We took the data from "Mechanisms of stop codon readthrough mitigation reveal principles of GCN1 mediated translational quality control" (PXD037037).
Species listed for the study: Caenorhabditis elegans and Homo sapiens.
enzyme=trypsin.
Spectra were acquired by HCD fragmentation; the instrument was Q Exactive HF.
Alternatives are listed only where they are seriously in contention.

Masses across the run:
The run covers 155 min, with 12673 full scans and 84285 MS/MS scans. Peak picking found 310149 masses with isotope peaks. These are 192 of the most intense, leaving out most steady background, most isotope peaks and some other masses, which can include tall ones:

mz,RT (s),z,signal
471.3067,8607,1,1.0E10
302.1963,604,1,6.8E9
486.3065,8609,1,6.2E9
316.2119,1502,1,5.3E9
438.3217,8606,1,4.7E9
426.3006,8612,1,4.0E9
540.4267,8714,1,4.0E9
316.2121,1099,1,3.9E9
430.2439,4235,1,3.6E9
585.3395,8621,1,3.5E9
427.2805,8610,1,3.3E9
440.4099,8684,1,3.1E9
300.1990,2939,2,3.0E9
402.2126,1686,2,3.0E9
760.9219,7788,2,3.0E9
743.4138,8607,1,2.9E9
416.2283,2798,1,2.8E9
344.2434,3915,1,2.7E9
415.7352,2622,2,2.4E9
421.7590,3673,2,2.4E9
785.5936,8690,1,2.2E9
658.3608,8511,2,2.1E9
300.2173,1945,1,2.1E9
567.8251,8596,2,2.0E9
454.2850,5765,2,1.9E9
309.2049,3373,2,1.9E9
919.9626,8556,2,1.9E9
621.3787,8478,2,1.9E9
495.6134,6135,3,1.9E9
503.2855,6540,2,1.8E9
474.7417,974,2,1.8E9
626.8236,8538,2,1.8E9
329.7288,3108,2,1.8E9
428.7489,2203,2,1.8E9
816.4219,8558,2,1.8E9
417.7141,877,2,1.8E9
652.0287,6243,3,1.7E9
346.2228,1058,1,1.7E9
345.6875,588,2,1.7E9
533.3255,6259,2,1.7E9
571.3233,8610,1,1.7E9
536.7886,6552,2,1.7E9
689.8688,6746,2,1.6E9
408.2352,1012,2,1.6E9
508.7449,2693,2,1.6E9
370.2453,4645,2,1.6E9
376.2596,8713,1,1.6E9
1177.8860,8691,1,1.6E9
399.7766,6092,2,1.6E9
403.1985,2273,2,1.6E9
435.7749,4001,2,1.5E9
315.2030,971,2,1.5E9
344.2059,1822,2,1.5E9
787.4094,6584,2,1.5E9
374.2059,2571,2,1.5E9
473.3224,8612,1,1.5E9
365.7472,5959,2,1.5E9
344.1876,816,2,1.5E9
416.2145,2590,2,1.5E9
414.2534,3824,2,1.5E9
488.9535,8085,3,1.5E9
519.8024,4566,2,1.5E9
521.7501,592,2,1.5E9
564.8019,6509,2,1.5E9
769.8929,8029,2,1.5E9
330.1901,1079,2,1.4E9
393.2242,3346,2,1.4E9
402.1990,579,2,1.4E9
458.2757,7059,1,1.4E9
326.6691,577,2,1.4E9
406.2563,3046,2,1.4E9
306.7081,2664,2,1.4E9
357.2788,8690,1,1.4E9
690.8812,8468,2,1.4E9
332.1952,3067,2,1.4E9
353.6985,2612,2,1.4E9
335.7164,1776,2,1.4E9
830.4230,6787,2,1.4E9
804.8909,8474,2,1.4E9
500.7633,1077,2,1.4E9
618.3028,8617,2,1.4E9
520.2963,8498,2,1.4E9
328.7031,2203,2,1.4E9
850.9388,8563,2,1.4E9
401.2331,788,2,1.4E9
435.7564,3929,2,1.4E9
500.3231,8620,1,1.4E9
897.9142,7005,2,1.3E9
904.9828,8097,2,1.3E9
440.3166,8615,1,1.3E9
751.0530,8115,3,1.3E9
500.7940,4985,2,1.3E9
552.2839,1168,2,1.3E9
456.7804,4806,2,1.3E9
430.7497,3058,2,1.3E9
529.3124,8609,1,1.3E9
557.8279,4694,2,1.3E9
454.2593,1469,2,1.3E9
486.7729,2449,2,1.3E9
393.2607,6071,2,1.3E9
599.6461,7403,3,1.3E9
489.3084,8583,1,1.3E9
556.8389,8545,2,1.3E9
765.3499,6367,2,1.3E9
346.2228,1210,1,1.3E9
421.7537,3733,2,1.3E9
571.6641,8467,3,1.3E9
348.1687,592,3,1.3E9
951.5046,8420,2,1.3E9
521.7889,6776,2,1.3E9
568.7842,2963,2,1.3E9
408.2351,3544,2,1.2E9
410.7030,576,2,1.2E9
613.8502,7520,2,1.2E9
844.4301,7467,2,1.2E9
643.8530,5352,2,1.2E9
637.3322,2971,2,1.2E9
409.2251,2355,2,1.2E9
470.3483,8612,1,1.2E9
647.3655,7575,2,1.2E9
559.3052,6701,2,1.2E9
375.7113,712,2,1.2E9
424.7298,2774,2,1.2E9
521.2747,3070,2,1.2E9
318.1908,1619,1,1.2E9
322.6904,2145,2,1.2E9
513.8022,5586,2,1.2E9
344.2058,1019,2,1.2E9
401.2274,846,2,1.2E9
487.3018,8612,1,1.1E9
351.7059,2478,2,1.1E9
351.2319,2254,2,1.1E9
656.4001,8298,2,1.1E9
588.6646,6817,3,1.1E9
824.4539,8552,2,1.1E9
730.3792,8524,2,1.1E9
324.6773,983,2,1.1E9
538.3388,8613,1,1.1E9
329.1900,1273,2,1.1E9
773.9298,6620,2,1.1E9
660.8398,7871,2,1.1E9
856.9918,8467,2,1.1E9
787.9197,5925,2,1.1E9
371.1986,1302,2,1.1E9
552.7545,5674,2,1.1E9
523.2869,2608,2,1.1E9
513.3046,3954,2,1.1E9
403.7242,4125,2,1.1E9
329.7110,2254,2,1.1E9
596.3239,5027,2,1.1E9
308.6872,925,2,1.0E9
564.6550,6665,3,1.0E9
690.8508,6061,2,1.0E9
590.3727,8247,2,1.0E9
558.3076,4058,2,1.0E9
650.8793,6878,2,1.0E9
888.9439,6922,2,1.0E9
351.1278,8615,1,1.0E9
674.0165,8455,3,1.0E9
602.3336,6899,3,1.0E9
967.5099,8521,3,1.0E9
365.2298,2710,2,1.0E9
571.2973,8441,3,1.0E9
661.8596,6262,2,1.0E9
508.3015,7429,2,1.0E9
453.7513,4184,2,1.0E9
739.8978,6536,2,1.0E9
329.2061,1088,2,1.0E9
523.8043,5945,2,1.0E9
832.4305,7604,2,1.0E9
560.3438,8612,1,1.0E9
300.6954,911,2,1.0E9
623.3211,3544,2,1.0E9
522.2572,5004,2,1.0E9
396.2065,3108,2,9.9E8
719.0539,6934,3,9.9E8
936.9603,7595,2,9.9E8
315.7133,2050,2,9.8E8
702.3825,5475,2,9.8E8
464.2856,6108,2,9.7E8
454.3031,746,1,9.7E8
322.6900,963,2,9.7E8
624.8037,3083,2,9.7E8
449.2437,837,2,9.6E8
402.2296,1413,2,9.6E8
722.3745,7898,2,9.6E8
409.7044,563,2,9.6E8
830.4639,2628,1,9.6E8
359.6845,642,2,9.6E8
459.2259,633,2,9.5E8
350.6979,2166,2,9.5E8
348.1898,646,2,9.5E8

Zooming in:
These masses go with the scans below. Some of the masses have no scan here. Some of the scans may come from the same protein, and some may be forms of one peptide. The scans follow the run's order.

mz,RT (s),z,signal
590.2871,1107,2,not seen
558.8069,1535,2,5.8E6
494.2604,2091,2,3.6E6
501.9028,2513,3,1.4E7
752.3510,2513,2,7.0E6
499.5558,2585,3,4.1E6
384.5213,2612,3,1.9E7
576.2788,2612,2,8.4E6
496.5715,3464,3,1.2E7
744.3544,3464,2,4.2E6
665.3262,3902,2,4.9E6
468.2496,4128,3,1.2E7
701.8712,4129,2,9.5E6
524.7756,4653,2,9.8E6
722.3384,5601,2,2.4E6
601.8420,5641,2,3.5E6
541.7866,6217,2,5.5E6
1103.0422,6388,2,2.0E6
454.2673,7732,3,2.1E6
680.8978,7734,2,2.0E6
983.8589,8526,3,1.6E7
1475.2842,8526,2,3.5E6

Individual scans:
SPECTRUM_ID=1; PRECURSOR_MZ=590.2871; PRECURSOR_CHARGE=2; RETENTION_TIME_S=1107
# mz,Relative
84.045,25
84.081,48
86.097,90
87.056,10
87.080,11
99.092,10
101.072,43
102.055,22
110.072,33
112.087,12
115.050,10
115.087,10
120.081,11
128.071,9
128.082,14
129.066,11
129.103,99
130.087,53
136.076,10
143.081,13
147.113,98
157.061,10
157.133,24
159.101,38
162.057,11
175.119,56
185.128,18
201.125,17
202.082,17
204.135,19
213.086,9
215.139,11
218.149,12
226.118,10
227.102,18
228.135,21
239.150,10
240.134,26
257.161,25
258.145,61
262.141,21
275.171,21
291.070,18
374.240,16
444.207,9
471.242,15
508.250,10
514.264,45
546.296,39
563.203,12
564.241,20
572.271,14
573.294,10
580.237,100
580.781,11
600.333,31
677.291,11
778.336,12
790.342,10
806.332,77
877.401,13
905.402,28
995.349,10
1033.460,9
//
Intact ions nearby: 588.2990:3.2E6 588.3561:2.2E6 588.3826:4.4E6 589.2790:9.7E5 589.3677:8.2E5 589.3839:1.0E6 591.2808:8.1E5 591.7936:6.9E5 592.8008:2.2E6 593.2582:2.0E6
Best candidate: no reliable match

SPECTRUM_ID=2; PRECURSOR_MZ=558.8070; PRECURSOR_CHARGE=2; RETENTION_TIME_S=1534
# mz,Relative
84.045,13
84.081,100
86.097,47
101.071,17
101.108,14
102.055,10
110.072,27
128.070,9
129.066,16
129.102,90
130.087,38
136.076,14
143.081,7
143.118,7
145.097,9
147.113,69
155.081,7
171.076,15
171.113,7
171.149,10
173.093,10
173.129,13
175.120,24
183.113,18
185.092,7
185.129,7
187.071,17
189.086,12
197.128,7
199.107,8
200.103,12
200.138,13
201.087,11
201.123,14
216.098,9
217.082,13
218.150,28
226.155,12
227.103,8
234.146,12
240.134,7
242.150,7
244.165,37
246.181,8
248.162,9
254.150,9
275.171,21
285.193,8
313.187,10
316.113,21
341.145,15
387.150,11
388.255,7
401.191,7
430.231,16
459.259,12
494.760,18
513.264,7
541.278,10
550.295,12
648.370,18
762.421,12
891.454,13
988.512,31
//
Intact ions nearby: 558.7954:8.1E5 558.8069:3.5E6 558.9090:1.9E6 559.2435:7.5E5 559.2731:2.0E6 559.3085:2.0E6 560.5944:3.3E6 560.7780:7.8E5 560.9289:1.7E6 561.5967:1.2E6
Best candidate: KPENPYIGAK 0.99
Interpreted peaks: {"84.05": "imm(E-H2O)", "84.08": "imm(K-NH3)", "86.10": "imm(L/I)", "101.11": "a1", "102.06": "imm(E)", "129.10": "y1-H2O", "130.09": "y1-NH3", "136.08": "imm(Y)", "147.11": "y1", "200.14": "y2-H2O", "201.12": "y2-NH3", "218.15": "y2", "226.16": "b2", "242.15": "internal-IGA", "275.17": "y3", "341.15": "internal-PEN", "388.26": "y4", "494.76": "y9++", "550.30": "p-NH3++", "648.37": "y6", "762.42": "y7", "891.45": "y8", "988.51": "y9"}

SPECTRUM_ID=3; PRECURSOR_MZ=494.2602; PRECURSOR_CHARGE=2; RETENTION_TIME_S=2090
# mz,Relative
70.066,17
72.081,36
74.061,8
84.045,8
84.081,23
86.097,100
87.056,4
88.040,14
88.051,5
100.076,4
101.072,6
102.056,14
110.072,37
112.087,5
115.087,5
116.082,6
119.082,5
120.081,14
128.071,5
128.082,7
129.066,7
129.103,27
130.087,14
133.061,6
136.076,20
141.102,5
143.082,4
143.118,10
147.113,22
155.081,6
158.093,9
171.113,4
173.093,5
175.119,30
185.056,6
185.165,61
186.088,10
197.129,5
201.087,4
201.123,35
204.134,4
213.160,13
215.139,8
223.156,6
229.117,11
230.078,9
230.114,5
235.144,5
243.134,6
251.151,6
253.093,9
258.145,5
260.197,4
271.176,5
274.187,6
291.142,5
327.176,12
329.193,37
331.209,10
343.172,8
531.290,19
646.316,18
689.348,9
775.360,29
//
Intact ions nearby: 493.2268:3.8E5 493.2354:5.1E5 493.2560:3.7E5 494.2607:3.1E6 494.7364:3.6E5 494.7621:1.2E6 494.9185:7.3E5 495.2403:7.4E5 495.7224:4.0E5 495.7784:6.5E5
Best candidate: VIEN(deam)AEGVR 0.99
Interpreted peaks: {"72.08": "imm(V)", "84.05": "imm(E-H2O)", "86.10": "imm(L/I)", "102.06": "imm(E)", "112.09": "imm(R-NH3)", "158.09": "y1-NH3", "175.12": "y1", "185.17": "a2", "213.16": "b2", "274.19": "y2", "331.21": "y3", "531.29": "y5", "646.32": "y6", "775.36": "y7"}

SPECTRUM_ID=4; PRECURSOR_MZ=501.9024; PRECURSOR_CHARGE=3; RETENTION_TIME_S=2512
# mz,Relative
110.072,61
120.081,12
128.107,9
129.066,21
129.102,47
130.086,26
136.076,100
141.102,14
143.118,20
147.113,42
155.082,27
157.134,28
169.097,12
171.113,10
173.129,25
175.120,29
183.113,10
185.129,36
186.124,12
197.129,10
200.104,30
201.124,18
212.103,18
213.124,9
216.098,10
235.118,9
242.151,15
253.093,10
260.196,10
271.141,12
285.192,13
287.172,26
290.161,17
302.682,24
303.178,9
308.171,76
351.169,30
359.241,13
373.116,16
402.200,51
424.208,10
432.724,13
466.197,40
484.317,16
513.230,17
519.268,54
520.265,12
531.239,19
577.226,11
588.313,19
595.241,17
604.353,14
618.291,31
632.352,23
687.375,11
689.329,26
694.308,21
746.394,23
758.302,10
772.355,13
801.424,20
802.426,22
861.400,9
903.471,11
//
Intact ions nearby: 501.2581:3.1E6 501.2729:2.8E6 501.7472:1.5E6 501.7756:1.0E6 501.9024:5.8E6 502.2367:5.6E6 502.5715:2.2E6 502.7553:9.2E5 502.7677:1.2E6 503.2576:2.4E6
Best candidate: AVHPNLNYEDGM(ox)K 0.99
Interpreted peaks: {"110.07": "imm(H)", "129.10": "y1-H2O", "130.09": "y1-NH3", "136.08": "imm(Y)", "143.12": "a2", "147.11": "y1", "171.11": "b2", "287.17": "y3-CH4SO", "290.16": "b3-H2O", "308.17": "b3", "351.17": "y3", "402.20": "y4-CH4SO", "466.20": "y4", "519.27": "b5", "531.24": "y5-CH4SO", "577.23": "y5-H2O", "595.24": "y5", "604.35": "a6", "632.35": "b6", "694.31": "y6-CH4SO", "746.39": "b7", "758.30": "y6"}
Apparently also in the isolation window: VTNVNDLAR, charge 2, m/z 501.27; its peaks: y1 175.12, b2 201.12, y3 359.24, y5 588.31, y6 687.38, y7 801.42

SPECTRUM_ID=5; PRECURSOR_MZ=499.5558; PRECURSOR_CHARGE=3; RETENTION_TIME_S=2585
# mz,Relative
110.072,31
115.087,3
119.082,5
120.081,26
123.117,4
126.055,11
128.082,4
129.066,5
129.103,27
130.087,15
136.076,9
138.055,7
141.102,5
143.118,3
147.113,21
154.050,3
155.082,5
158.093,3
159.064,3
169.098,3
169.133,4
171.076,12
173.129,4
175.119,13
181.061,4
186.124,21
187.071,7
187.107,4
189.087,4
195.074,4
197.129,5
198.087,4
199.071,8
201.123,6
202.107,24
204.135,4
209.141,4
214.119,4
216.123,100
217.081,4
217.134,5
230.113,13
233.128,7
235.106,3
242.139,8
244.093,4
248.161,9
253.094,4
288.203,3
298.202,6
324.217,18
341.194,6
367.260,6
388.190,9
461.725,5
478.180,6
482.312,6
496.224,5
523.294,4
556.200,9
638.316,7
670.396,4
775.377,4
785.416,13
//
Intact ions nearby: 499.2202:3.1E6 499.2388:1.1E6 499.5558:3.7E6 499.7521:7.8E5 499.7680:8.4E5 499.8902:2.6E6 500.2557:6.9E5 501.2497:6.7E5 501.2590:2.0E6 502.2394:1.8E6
Best candidate: QSENDFHDFQTK as its M+1 isotope 0.99
Interpreted peaks: {"110.07": "imm(H)", "120.08": "imm(F)", "129.10": "y1-H2O", "130.09": "y1-NH3", "147.11": "y1", "198.09": "b2-H2O", "199.07": "b2-NH3", "248.16": "y2", "388.19": "y6++", "461.73": "y7++", "478.18": "b8-H2O++", "523.29": "y4", "556.20": "b5-H2O", "638.32": "y5", "775.38": "y6"}

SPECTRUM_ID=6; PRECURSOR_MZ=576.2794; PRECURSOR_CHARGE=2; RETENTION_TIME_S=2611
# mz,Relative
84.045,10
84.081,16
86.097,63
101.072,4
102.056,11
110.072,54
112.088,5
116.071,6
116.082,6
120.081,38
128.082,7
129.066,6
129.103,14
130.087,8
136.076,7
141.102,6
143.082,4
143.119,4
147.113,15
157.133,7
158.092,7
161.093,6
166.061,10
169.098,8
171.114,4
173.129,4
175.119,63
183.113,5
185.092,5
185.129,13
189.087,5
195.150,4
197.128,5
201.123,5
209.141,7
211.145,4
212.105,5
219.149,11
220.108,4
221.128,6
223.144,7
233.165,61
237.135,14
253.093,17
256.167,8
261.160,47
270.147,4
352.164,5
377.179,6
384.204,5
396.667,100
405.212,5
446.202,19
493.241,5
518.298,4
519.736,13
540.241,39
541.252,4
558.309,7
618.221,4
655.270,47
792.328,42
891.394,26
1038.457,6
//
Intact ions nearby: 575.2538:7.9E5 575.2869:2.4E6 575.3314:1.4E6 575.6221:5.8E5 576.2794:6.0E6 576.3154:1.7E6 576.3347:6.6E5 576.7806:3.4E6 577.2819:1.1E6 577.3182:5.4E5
Best candidate: IFVHDYSDR 0.99
Interpreted peaks: {"86.10": "imm(L/I)", "110.07": "imm(H)", "112.09": "imm(R-NH3)", "120.08": "imm(F)", "136.08": "imm(Y)", "158.09": "y1-NH3", "175.12": "y1", "209.14": "internal-VH-CO", "233.17": "a2", "237.14": "internal-VH", "253.09": "internal-HD", "261.16": "b2", "352.16": "internal-VHD", "377.18": "y3", "384.20": "internal-FVH", "396.67": "y6++", "446.20": "y7++", "519.74": "y8++", "540.24": "y4", "655.27": "y5", "792.33": "y6", "891.39": "y7", "1038.46": "y8"}

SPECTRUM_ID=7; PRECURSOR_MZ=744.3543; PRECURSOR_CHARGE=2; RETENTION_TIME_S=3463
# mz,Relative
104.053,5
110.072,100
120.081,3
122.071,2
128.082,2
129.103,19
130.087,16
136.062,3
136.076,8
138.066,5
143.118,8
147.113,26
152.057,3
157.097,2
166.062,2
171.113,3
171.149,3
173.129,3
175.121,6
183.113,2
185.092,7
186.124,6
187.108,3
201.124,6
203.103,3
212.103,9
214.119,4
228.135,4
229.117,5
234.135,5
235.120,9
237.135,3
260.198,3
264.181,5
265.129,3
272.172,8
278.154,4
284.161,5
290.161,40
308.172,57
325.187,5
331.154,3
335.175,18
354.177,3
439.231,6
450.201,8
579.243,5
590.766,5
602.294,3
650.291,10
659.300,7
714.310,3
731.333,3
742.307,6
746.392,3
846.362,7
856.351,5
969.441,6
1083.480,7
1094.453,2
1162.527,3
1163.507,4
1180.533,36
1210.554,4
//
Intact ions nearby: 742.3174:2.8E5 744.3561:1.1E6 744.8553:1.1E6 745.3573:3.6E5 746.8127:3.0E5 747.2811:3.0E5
Relative to scan 4, this peptide measures about 15.99 Da lighter. Recurring here: that scan's b2, b3, b7 and y1. Shifted by that mass: scan 4's y3 to 335.18, y4 to 450.20, y5 to 579.24, y6 to 742.31.
Best candidate: AVHPNLNYEDGMK 0.99
Interpreted peaks: {"104.05": "imm(M)", "110.07": "imm(H)", "129.10": "y1-H2O", "130.09": "y1-NH3", "136.08": "imm(Y)", "143.12": "a2", "147.11": "y1", "171.11": "b2", "212.10": "internal-PN", "228.14": "internal-NL", "235.12": "internal-HP", "237.14": "internal-VH", "278.15": "y2", "290.16": "b3-H2O", "308.17": "b3", "325.19": "internal-PNL", "335.18": "y3", "439.23": "internal-PNLN", "450.20": "y4", "579.24": "y5", "590.77": "y10++", "602.29": "internal-PNLNY", "650.29": "y11-H2O++", "659.30": "y11++", "731.33": "internal-PNLNYE", "742.31": "y6", "746.39": "b7", "856.35": "y7", "969.44": "y8", "1083.48": "y9", "1162.53": "y10-H2O", "1163.51": "y10-NH3", "1180.53": "y10", "1210.55": "b11"}

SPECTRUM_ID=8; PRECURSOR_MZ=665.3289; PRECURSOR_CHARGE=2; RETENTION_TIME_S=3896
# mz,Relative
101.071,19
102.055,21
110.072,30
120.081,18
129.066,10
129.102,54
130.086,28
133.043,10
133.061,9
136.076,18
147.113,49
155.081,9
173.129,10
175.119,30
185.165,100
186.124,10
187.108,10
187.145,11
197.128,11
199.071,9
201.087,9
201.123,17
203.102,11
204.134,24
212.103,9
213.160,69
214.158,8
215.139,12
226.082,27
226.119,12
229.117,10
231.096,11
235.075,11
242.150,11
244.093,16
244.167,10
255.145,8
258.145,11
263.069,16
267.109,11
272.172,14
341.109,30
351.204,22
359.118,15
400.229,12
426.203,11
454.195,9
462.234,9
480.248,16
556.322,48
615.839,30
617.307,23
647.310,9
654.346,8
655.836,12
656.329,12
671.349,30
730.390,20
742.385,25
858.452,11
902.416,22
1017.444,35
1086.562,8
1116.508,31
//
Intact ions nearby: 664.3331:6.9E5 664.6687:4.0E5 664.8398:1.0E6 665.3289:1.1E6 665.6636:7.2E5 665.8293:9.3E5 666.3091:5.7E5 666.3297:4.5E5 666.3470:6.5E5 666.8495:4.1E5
Best candidate: ENDLQIHEFGK 0.99
Interpreted peaks: {"101.07": "imm(Q)", "102.06": "a1", "110.07": "imm(H)", "120.08": "imm(F)", "129.10": "y1-H2O", "130.09": "y1-NH3", "147.11": "y1", "186.12": "y2-H2O", "187.11": "y2-NH3", "204.13": "y2", "226.08": "b2-H2O", "244.09": "b2", "341.11": "b3-H2O", "351.20": "y3", "359.12": "b3", "454.20": "b4-H2O", "462.23": "y4-H2O", "480.25": "y4", "617.31": "y5", "656.33": "p-H2O++", "730.39": "y6", "858.45": "y7", "1086.56": "y9"}

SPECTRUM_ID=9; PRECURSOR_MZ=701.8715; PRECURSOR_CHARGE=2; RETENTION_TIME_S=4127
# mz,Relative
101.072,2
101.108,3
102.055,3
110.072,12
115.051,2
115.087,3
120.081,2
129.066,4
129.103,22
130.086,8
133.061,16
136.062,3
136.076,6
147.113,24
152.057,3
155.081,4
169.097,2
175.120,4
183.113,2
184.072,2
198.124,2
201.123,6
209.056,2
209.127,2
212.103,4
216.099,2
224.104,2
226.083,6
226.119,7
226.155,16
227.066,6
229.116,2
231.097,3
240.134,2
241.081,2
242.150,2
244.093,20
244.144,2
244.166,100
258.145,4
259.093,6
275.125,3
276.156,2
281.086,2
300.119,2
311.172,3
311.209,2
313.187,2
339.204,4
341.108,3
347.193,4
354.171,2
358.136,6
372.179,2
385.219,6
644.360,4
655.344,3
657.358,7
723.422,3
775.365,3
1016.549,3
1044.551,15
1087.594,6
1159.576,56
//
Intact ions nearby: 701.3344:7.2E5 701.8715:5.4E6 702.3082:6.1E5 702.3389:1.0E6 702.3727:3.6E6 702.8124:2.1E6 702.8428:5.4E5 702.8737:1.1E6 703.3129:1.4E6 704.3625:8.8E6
Best candidate: DLRPLQYSADPK 0.99
Interpreted peaks: {"101.07": "imm(Q)", "101.11": "imm(K)", "129.10": "y1-H2O", "130.09": "y1-NH3", "136.08": "imm(Y)", "147.11": "y1", "201.12": "a2", "226.16": "y2-H2O", "229.12": "b2", "242.15": "internal-LQ", "244.17": "y2", "339.20": "internal-PLQ", "385.22": "b3", "644.36": "y11++", "723.42": "b6", "1016.55": "a9", "1044.55": "b9", "1159.58": "b10"}

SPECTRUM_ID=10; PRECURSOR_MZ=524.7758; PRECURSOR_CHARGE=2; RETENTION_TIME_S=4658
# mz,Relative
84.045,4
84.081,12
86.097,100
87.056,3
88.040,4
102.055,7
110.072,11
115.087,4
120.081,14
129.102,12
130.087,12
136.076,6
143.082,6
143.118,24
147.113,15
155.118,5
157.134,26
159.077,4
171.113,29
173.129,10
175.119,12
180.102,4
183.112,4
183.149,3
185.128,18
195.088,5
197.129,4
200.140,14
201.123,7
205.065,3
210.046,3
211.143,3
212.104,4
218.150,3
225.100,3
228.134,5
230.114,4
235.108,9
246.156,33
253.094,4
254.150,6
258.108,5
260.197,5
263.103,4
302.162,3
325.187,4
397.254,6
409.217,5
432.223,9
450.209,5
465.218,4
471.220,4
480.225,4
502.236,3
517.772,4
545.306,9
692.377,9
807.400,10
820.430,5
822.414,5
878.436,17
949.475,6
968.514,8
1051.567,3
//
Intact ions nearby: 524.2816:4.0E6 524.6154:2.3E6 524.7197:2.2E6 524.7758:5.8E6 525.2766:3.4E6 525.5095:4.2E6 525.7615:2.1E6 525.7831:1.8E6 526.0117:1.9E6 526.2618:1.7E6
Best candidate: VAADFIADAR 0.99
Interpreted peaks: {"86.10": "imm(L/I)", "88.04": "imm(D)", "115.09": "internal-AA-CO", "120.08": "imm(F)", "143.08": "internal-AA", "143.12": "a2", "157.13": "internal-IA-CO", "171.11": "b2", "175.12": "y1", "185.13": "internal-IA", "235.11": "internal-DF-CO", "246.16": "y2", "258.11": "internal-AAD", "263.10": "internal-DF", "432.22": "y4", "545.31": "y5", "692.38": "y6", "807.40": "y7", "878.44": "y8", "949.48": "y9"}

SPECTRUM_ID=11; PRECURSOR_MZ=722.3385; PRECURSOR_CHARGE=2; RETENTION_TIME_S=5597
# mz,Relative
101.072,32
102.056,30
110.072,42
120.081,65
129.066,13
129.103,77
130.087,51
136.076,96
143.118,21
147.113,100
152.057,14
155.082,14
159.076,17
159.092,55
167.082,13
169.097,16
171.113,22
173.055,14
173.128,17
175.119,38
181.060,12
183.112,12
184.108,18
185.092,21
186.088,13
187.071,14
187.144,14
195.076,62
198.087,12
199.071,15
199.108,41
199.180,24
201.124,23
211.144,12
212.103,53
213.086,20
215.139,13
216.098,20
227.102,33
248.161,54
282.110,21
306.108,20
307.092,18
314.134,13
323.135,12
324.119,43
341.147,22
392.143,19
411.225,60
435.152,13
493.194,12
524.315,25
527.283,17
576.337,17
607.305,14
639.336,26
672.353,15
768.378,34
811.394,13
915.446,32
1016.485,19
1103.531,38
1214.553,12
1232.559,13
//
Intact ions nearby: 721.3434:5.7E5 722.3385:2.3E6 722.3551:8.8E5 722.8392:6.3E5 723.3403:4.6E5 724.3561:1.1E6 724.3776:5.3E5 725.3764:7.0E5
Best candidate: NPESTFEDIYTK 0.99
Interpreted peaks: {"102.06": "imm(E)", "120.08": "imm(F)", "129.10": "y1-H2O", "130.09": "y1-NH3", "136.08": "imm(Y)", "147.11": "y1", "184.11": "a2", "195.08": "b2-NH3", "199.11": "internal-PE-CO", "212.10": "b2", "227.10": "internal-PE", "248.16": "y2", "314.13": "internal-PES", "323.14": "b3-H2O", "324.12": "b3-NH3", "341.15": "b3", "392.14": "internal-FED", "411.23": "y3", "493.19": "internal-TFED", "639.34": "y5", "768.38": "y6", "915.45": "y7", "1016.49": "y8", "1103.53": "y9", "1214.55": "y10-H2O", "1232.56": "y10"}

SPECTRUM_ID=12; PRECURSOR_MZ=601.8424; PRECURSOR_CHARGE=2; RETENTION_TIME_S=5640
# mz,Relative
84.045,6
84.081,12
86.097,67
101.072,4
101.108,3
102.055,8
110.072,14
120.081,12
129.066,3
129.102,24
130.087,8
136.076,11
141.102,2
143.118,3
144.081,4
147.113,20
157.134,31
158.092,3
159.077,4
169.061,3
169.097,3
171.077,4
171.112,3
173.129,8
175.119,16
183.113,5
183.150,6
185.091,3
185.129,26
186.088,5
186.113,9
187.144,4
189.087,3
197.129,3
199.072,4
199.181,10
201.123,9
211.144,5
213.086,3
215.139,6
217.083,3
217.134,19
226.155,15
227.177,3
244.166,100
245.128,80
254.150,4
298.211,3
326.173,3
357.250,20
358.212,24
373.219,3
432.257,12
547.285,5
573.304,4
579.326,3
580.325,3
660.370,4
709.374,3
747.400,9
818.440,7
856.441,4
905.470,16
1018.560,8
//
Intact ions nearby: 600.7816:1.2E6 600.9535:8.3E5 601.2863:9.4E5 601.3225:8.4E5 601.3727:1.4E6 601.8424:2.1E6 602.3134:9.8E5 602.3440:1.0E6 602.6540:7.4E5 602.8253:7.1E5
Best candidate: AILSASLDGTVR 0.99
Interpreted peaks: {"86.10": "imm(L/I)", "157.13": "a2", "158.09": "y1-NH3", "175.12": "y1", "185.13": "b2", "298.21": "b3", "358.21": "y3-NH3", "432.26": "y4", "547.29": "y5", "660.37": "y6", "747.40": "y7", "818.44": "y8", "905.47": "y9", "1018.56": "y10"}

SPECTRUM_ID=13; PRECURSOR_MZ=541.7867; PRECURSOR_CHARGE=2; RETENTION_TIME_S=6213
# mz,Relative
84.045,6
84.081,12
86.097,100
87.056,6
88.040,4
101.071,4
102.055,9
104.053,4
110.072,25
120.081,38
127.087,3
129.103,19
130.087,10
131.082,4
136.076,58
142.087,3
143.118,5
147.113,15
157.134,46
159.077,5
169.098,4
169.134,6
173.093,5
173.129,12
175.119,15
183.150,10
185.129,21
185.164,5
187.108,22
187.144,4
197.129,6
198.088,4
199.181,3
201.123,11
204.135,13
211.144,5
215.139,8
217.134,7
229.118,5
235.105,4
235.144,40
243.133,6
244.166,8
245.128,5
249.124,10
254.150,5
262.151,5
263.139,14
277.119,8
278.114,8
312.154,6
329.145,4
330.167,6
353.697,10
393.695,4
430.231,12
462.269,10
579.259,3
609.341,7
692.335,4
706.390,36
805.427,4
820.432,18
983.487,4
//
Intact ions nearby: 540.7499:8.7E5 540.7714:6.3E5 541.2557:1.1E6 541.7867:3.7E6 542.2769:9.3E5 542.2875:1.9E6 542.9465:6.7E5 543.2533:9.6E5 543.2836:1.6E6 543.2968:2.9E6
Best candidate: VYNPFSLSR 0.99
Interpreted peaks: {"86.10": "imm(L/I)", "87.06": "imm(N)", "120.08": "imm(F)", "136.08": "imm(Y)", "173.13": "internal-SL-CO", "175.12": "y1", "201.12": "internal-SL", "235.14": "a2", "245.13": "b2-H2O", "262.15": "y2", "263.14": "b2", "278.11": "internal-YN", "353.70": "y6++", "462.27": "y4", "609.34": "y5", "706.39": "y6", "820.43": "y7", "983.49": "y8"}

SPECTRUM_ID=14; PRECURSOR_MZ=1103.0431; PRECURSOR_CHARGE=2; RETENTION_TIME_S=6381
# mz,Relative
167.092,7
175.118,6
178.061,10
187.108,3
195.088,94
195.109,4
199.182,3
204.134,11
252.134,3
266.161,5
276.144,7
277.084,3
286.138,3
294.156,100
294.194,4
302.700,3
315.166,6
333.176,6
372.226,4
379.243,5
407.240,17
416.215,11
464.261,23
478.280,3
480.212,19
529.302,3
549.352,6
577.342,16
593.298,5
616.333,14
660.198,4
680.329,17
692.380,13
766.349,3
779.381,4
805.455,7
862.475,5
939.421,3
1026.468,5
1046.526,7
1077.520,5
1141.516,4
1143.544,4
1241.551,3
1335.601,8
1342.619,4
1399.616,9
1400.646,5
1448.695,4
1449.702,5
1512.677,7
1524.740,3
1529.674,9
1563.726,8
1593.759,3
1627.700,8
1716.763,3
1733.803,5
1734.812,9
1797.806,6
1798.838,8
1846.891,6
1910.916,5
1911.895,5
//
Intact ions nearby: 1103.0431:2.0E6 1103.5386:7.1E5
Best candidate: GHVIGIDLGTTNSC(cam)VSIM(ox)EGK as its M+1 isotope 0.99
Interpreted peaks: {"167.09": "a2", "187.11": "y2-NH3", "195.09": "b2", "204.13": "y2", "266.16": "a3", "276.14": "b3-H2O", "277.08": "internal-M(ox)E", "286.14": "internal-GID", "294.16": "b3", "315.17": "y3-H2O", "333.18": "y3", "379.24": "a4", "407.24": "b4", "416.22": "y4-CH4SO", "464.26": "b5", "480.21": "y4", "549.35": "a6", "577.34": "b6", "593.30": "y5", "616.33": "y6-CH4SO", "680.33": "y6", "692.38": "b7", "805.46": "b8", "862.48": "b9", "939.42": "y8", "1026.47": "y9", "1241.55": "y11", "1399.62": "y13", "1448.70": "y14-CH4SO", "1449.70": "y14-CH4SO iso1", "1524.74": "b15", "1563.73": "y15-CH4SO", "1593.76": "b16-H2O", "1797.81": "y17", "1910.92": "y18"}

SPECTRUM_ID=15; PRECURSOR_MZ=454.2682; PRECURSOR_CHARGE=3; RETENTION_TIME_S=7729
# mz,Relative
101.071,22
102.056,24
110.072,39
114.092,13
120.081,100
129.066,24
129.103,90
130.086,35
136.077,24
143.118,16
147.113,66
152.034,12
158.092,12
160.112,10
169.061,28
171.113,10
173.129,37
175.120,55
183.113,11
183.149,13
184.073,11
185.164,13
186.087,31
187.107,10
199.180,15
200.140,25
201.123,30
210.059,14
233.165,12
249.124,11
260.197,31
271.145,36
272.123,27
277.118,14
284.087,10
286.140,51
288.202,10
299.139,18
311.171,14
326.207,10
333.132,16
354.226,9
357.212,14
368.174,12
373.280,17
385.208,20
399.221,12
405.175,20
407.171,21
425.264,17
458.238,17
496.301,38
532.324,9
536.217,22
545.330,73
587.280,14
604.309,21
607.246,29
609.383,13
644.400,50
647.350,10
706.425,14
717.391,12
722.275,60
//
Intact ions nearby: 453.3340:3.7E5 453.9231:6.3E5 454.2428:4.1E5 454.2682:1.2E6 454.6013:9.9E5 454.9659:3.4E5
Best candidate: AKFEQIVGDLIK 0.99
Interpreted peaks: {"101.07": "imm(Q)", "102.06": "imm(E)", "120.08": "imm(F)", "129.10": "y1-H2O", "130.09": "y1-NH3", "147.11": "y1", "183.11": "b2-NH3", "200.14": "b2", "260.20": "y2", "272.12": "internal-VGD", "286.14": "internal-GDL", "373.28": "y3", "385.21": "internal-IVGD", "399.22": "internal-GDLI", "405.18": "internal-FEQ", "458.24": "b4-H2O", "545.33": "y5", "587.28": "b5-NH3", "604.31": "b5", "644.40": "y6", "717.39": "b6"}

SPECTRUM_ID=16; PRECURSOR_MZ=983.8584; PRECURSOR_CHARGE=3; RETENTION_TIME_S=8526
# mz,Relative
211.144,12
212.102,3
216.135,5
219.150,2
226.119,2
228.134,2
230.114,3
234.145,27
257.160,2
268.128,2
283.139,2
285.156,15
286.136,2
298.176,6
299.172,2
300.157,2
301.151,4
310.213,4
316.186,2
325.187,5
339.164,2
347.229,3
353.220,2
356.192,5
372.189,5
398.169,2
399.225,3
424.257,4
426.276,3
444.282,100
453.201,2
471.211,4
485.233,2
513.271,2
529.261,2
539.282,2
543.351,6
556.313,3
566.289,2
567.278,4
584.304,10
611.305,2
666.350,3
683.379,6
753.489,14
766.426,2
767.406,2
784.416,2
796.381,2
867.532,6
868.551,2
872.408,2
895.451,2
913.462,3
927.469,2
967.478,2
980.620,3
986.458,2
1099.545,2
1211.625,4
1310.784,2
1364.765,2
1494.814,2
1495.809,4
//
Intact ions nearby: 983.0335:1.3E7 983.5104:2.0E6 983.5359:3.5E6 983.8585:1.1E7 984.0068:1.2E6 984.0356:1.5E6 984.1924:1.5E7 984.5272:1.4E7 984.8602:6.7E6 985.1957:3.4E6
Best candidate: NAVADLVTEANLGGQGETTQLNPLVPISK 0.99
Interpreted peaks: {"211.14": "internal-PL", "212.10": "internal-NP", "216.14": "y2-H2O", "228.13": "internal-NL", "230.11": "internal-TQ", "234.15": "y2", "257.16": "a3", "268.13": "b3-NH3", "285.16": "b3", "298.18": "internal-PIS", "299.17": "internal-ANL", "300.16": "internal-ADL", "310.21": "internal-PLV", "325.19": "internal-LNP", "339.16": "b4-NH3", "347.23": "y3", "356.19": "b4", "399.23": "internal-VADL", "424.26": "internal-NPLV", "426.28": "y4-H2O", "444.28": "y4", "543.35": "y5", "556.31": "a6", "566.29": "b6-H2O", "567.28": "b6-NH3", "584.30": "b6", "666.35": "b7-NH3", "683.38": "b7", "753.49": "y7", "784.42": "b8", "867.53": "y8", "895.45": "b9-H2O", "913.46": "b9", "967.48": "b10-NH3", "980.62": "y9", "1211.63": "b12", "1310.78": "y12"}

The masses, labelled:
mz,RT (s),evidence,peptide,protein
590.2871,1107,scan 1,unknown,-
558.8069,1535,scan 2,KPENPYIGAK,immt-2
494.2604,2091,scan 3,VIEN(deam)AEGVR,hsp-6
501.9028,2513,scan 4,AVHPNLNYEDGM(ox)K,immt-2
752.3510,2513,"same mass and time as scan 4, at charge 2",AVHPNLNYEDGM(ox)K,immt-2
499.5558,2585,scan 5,QSENDFHDFQTK as its M+1 isotope,tgs-1
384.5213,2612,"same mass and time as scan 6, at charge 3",IFVHDYSDR,immt-2
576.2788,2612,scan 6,IFVHDYSDR,immt-2
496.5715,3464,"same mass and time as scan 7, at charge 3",AVHPNLNYEDGMK,immt-2
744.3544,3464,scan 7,AVHPNLNYEDGMK,immt-2
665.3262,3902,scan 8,ENDLQIHEFGK,F55F8.3
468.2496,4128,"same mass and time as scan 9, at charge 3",DLRPLQYSADPK,immt-2
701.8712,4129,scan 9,DLRPLQYSADPK,immt-2
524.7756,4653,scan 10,VAADFIADAR,immt-2
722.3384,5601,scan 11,NPESTFEDIYTK,tgs-1
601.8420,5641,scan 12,AILSASLDGTVR,F55F8.3
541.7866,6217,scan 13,VYNPFSLSR,F55F8.3
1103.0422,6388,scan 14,GHVIGIDLGTTNSC(cam)VSIM(ox)EGK as its M+1 isotope,hsp-6
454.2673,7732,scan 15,AKFEQIVGDLIK,hsp-6
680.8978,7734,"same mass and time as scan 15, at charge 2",AKFEQIVGDLIK,hsp-6
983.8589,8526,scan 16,NAVADLVTEANLGGQGETTQLNPLVPISK,immt-2
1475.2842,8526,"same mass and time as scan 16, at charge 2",NAVADLVTEANLGGQGETTQLNPLVPISK,immt-2

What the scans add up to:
- Scans 2, 4, 6, 7, 9, 10 and 16: 6 peptides of MICOS complex subunit MIC60-2 (immt-2, Q9XXN2). These scans cover residues 82-93, 127-136, 222-250, 275-283, 297-309 and 620-629 of its 654 residues.
- Scans 3, 14 and 15: 3 peptides of Heat shock protein hsp-6 (hsp-6, P11141). These scans cover residues 31-51, 55-63 and 328-339 of its 657 residues.
- Scans 5 and 11: 2 peptides of Trimethylguanosine synthase (tgs-1, Q94013). These scans cover residues 193-204 and 212-223 of its 566 residues.
- Scans 8, 12 and 13: 3 peptides of Periodic tryptophan protein 2 homolog (F55F8.3, P91341). These scans cover residues 116-126, 132-140 and 416-427 of its 910 residues.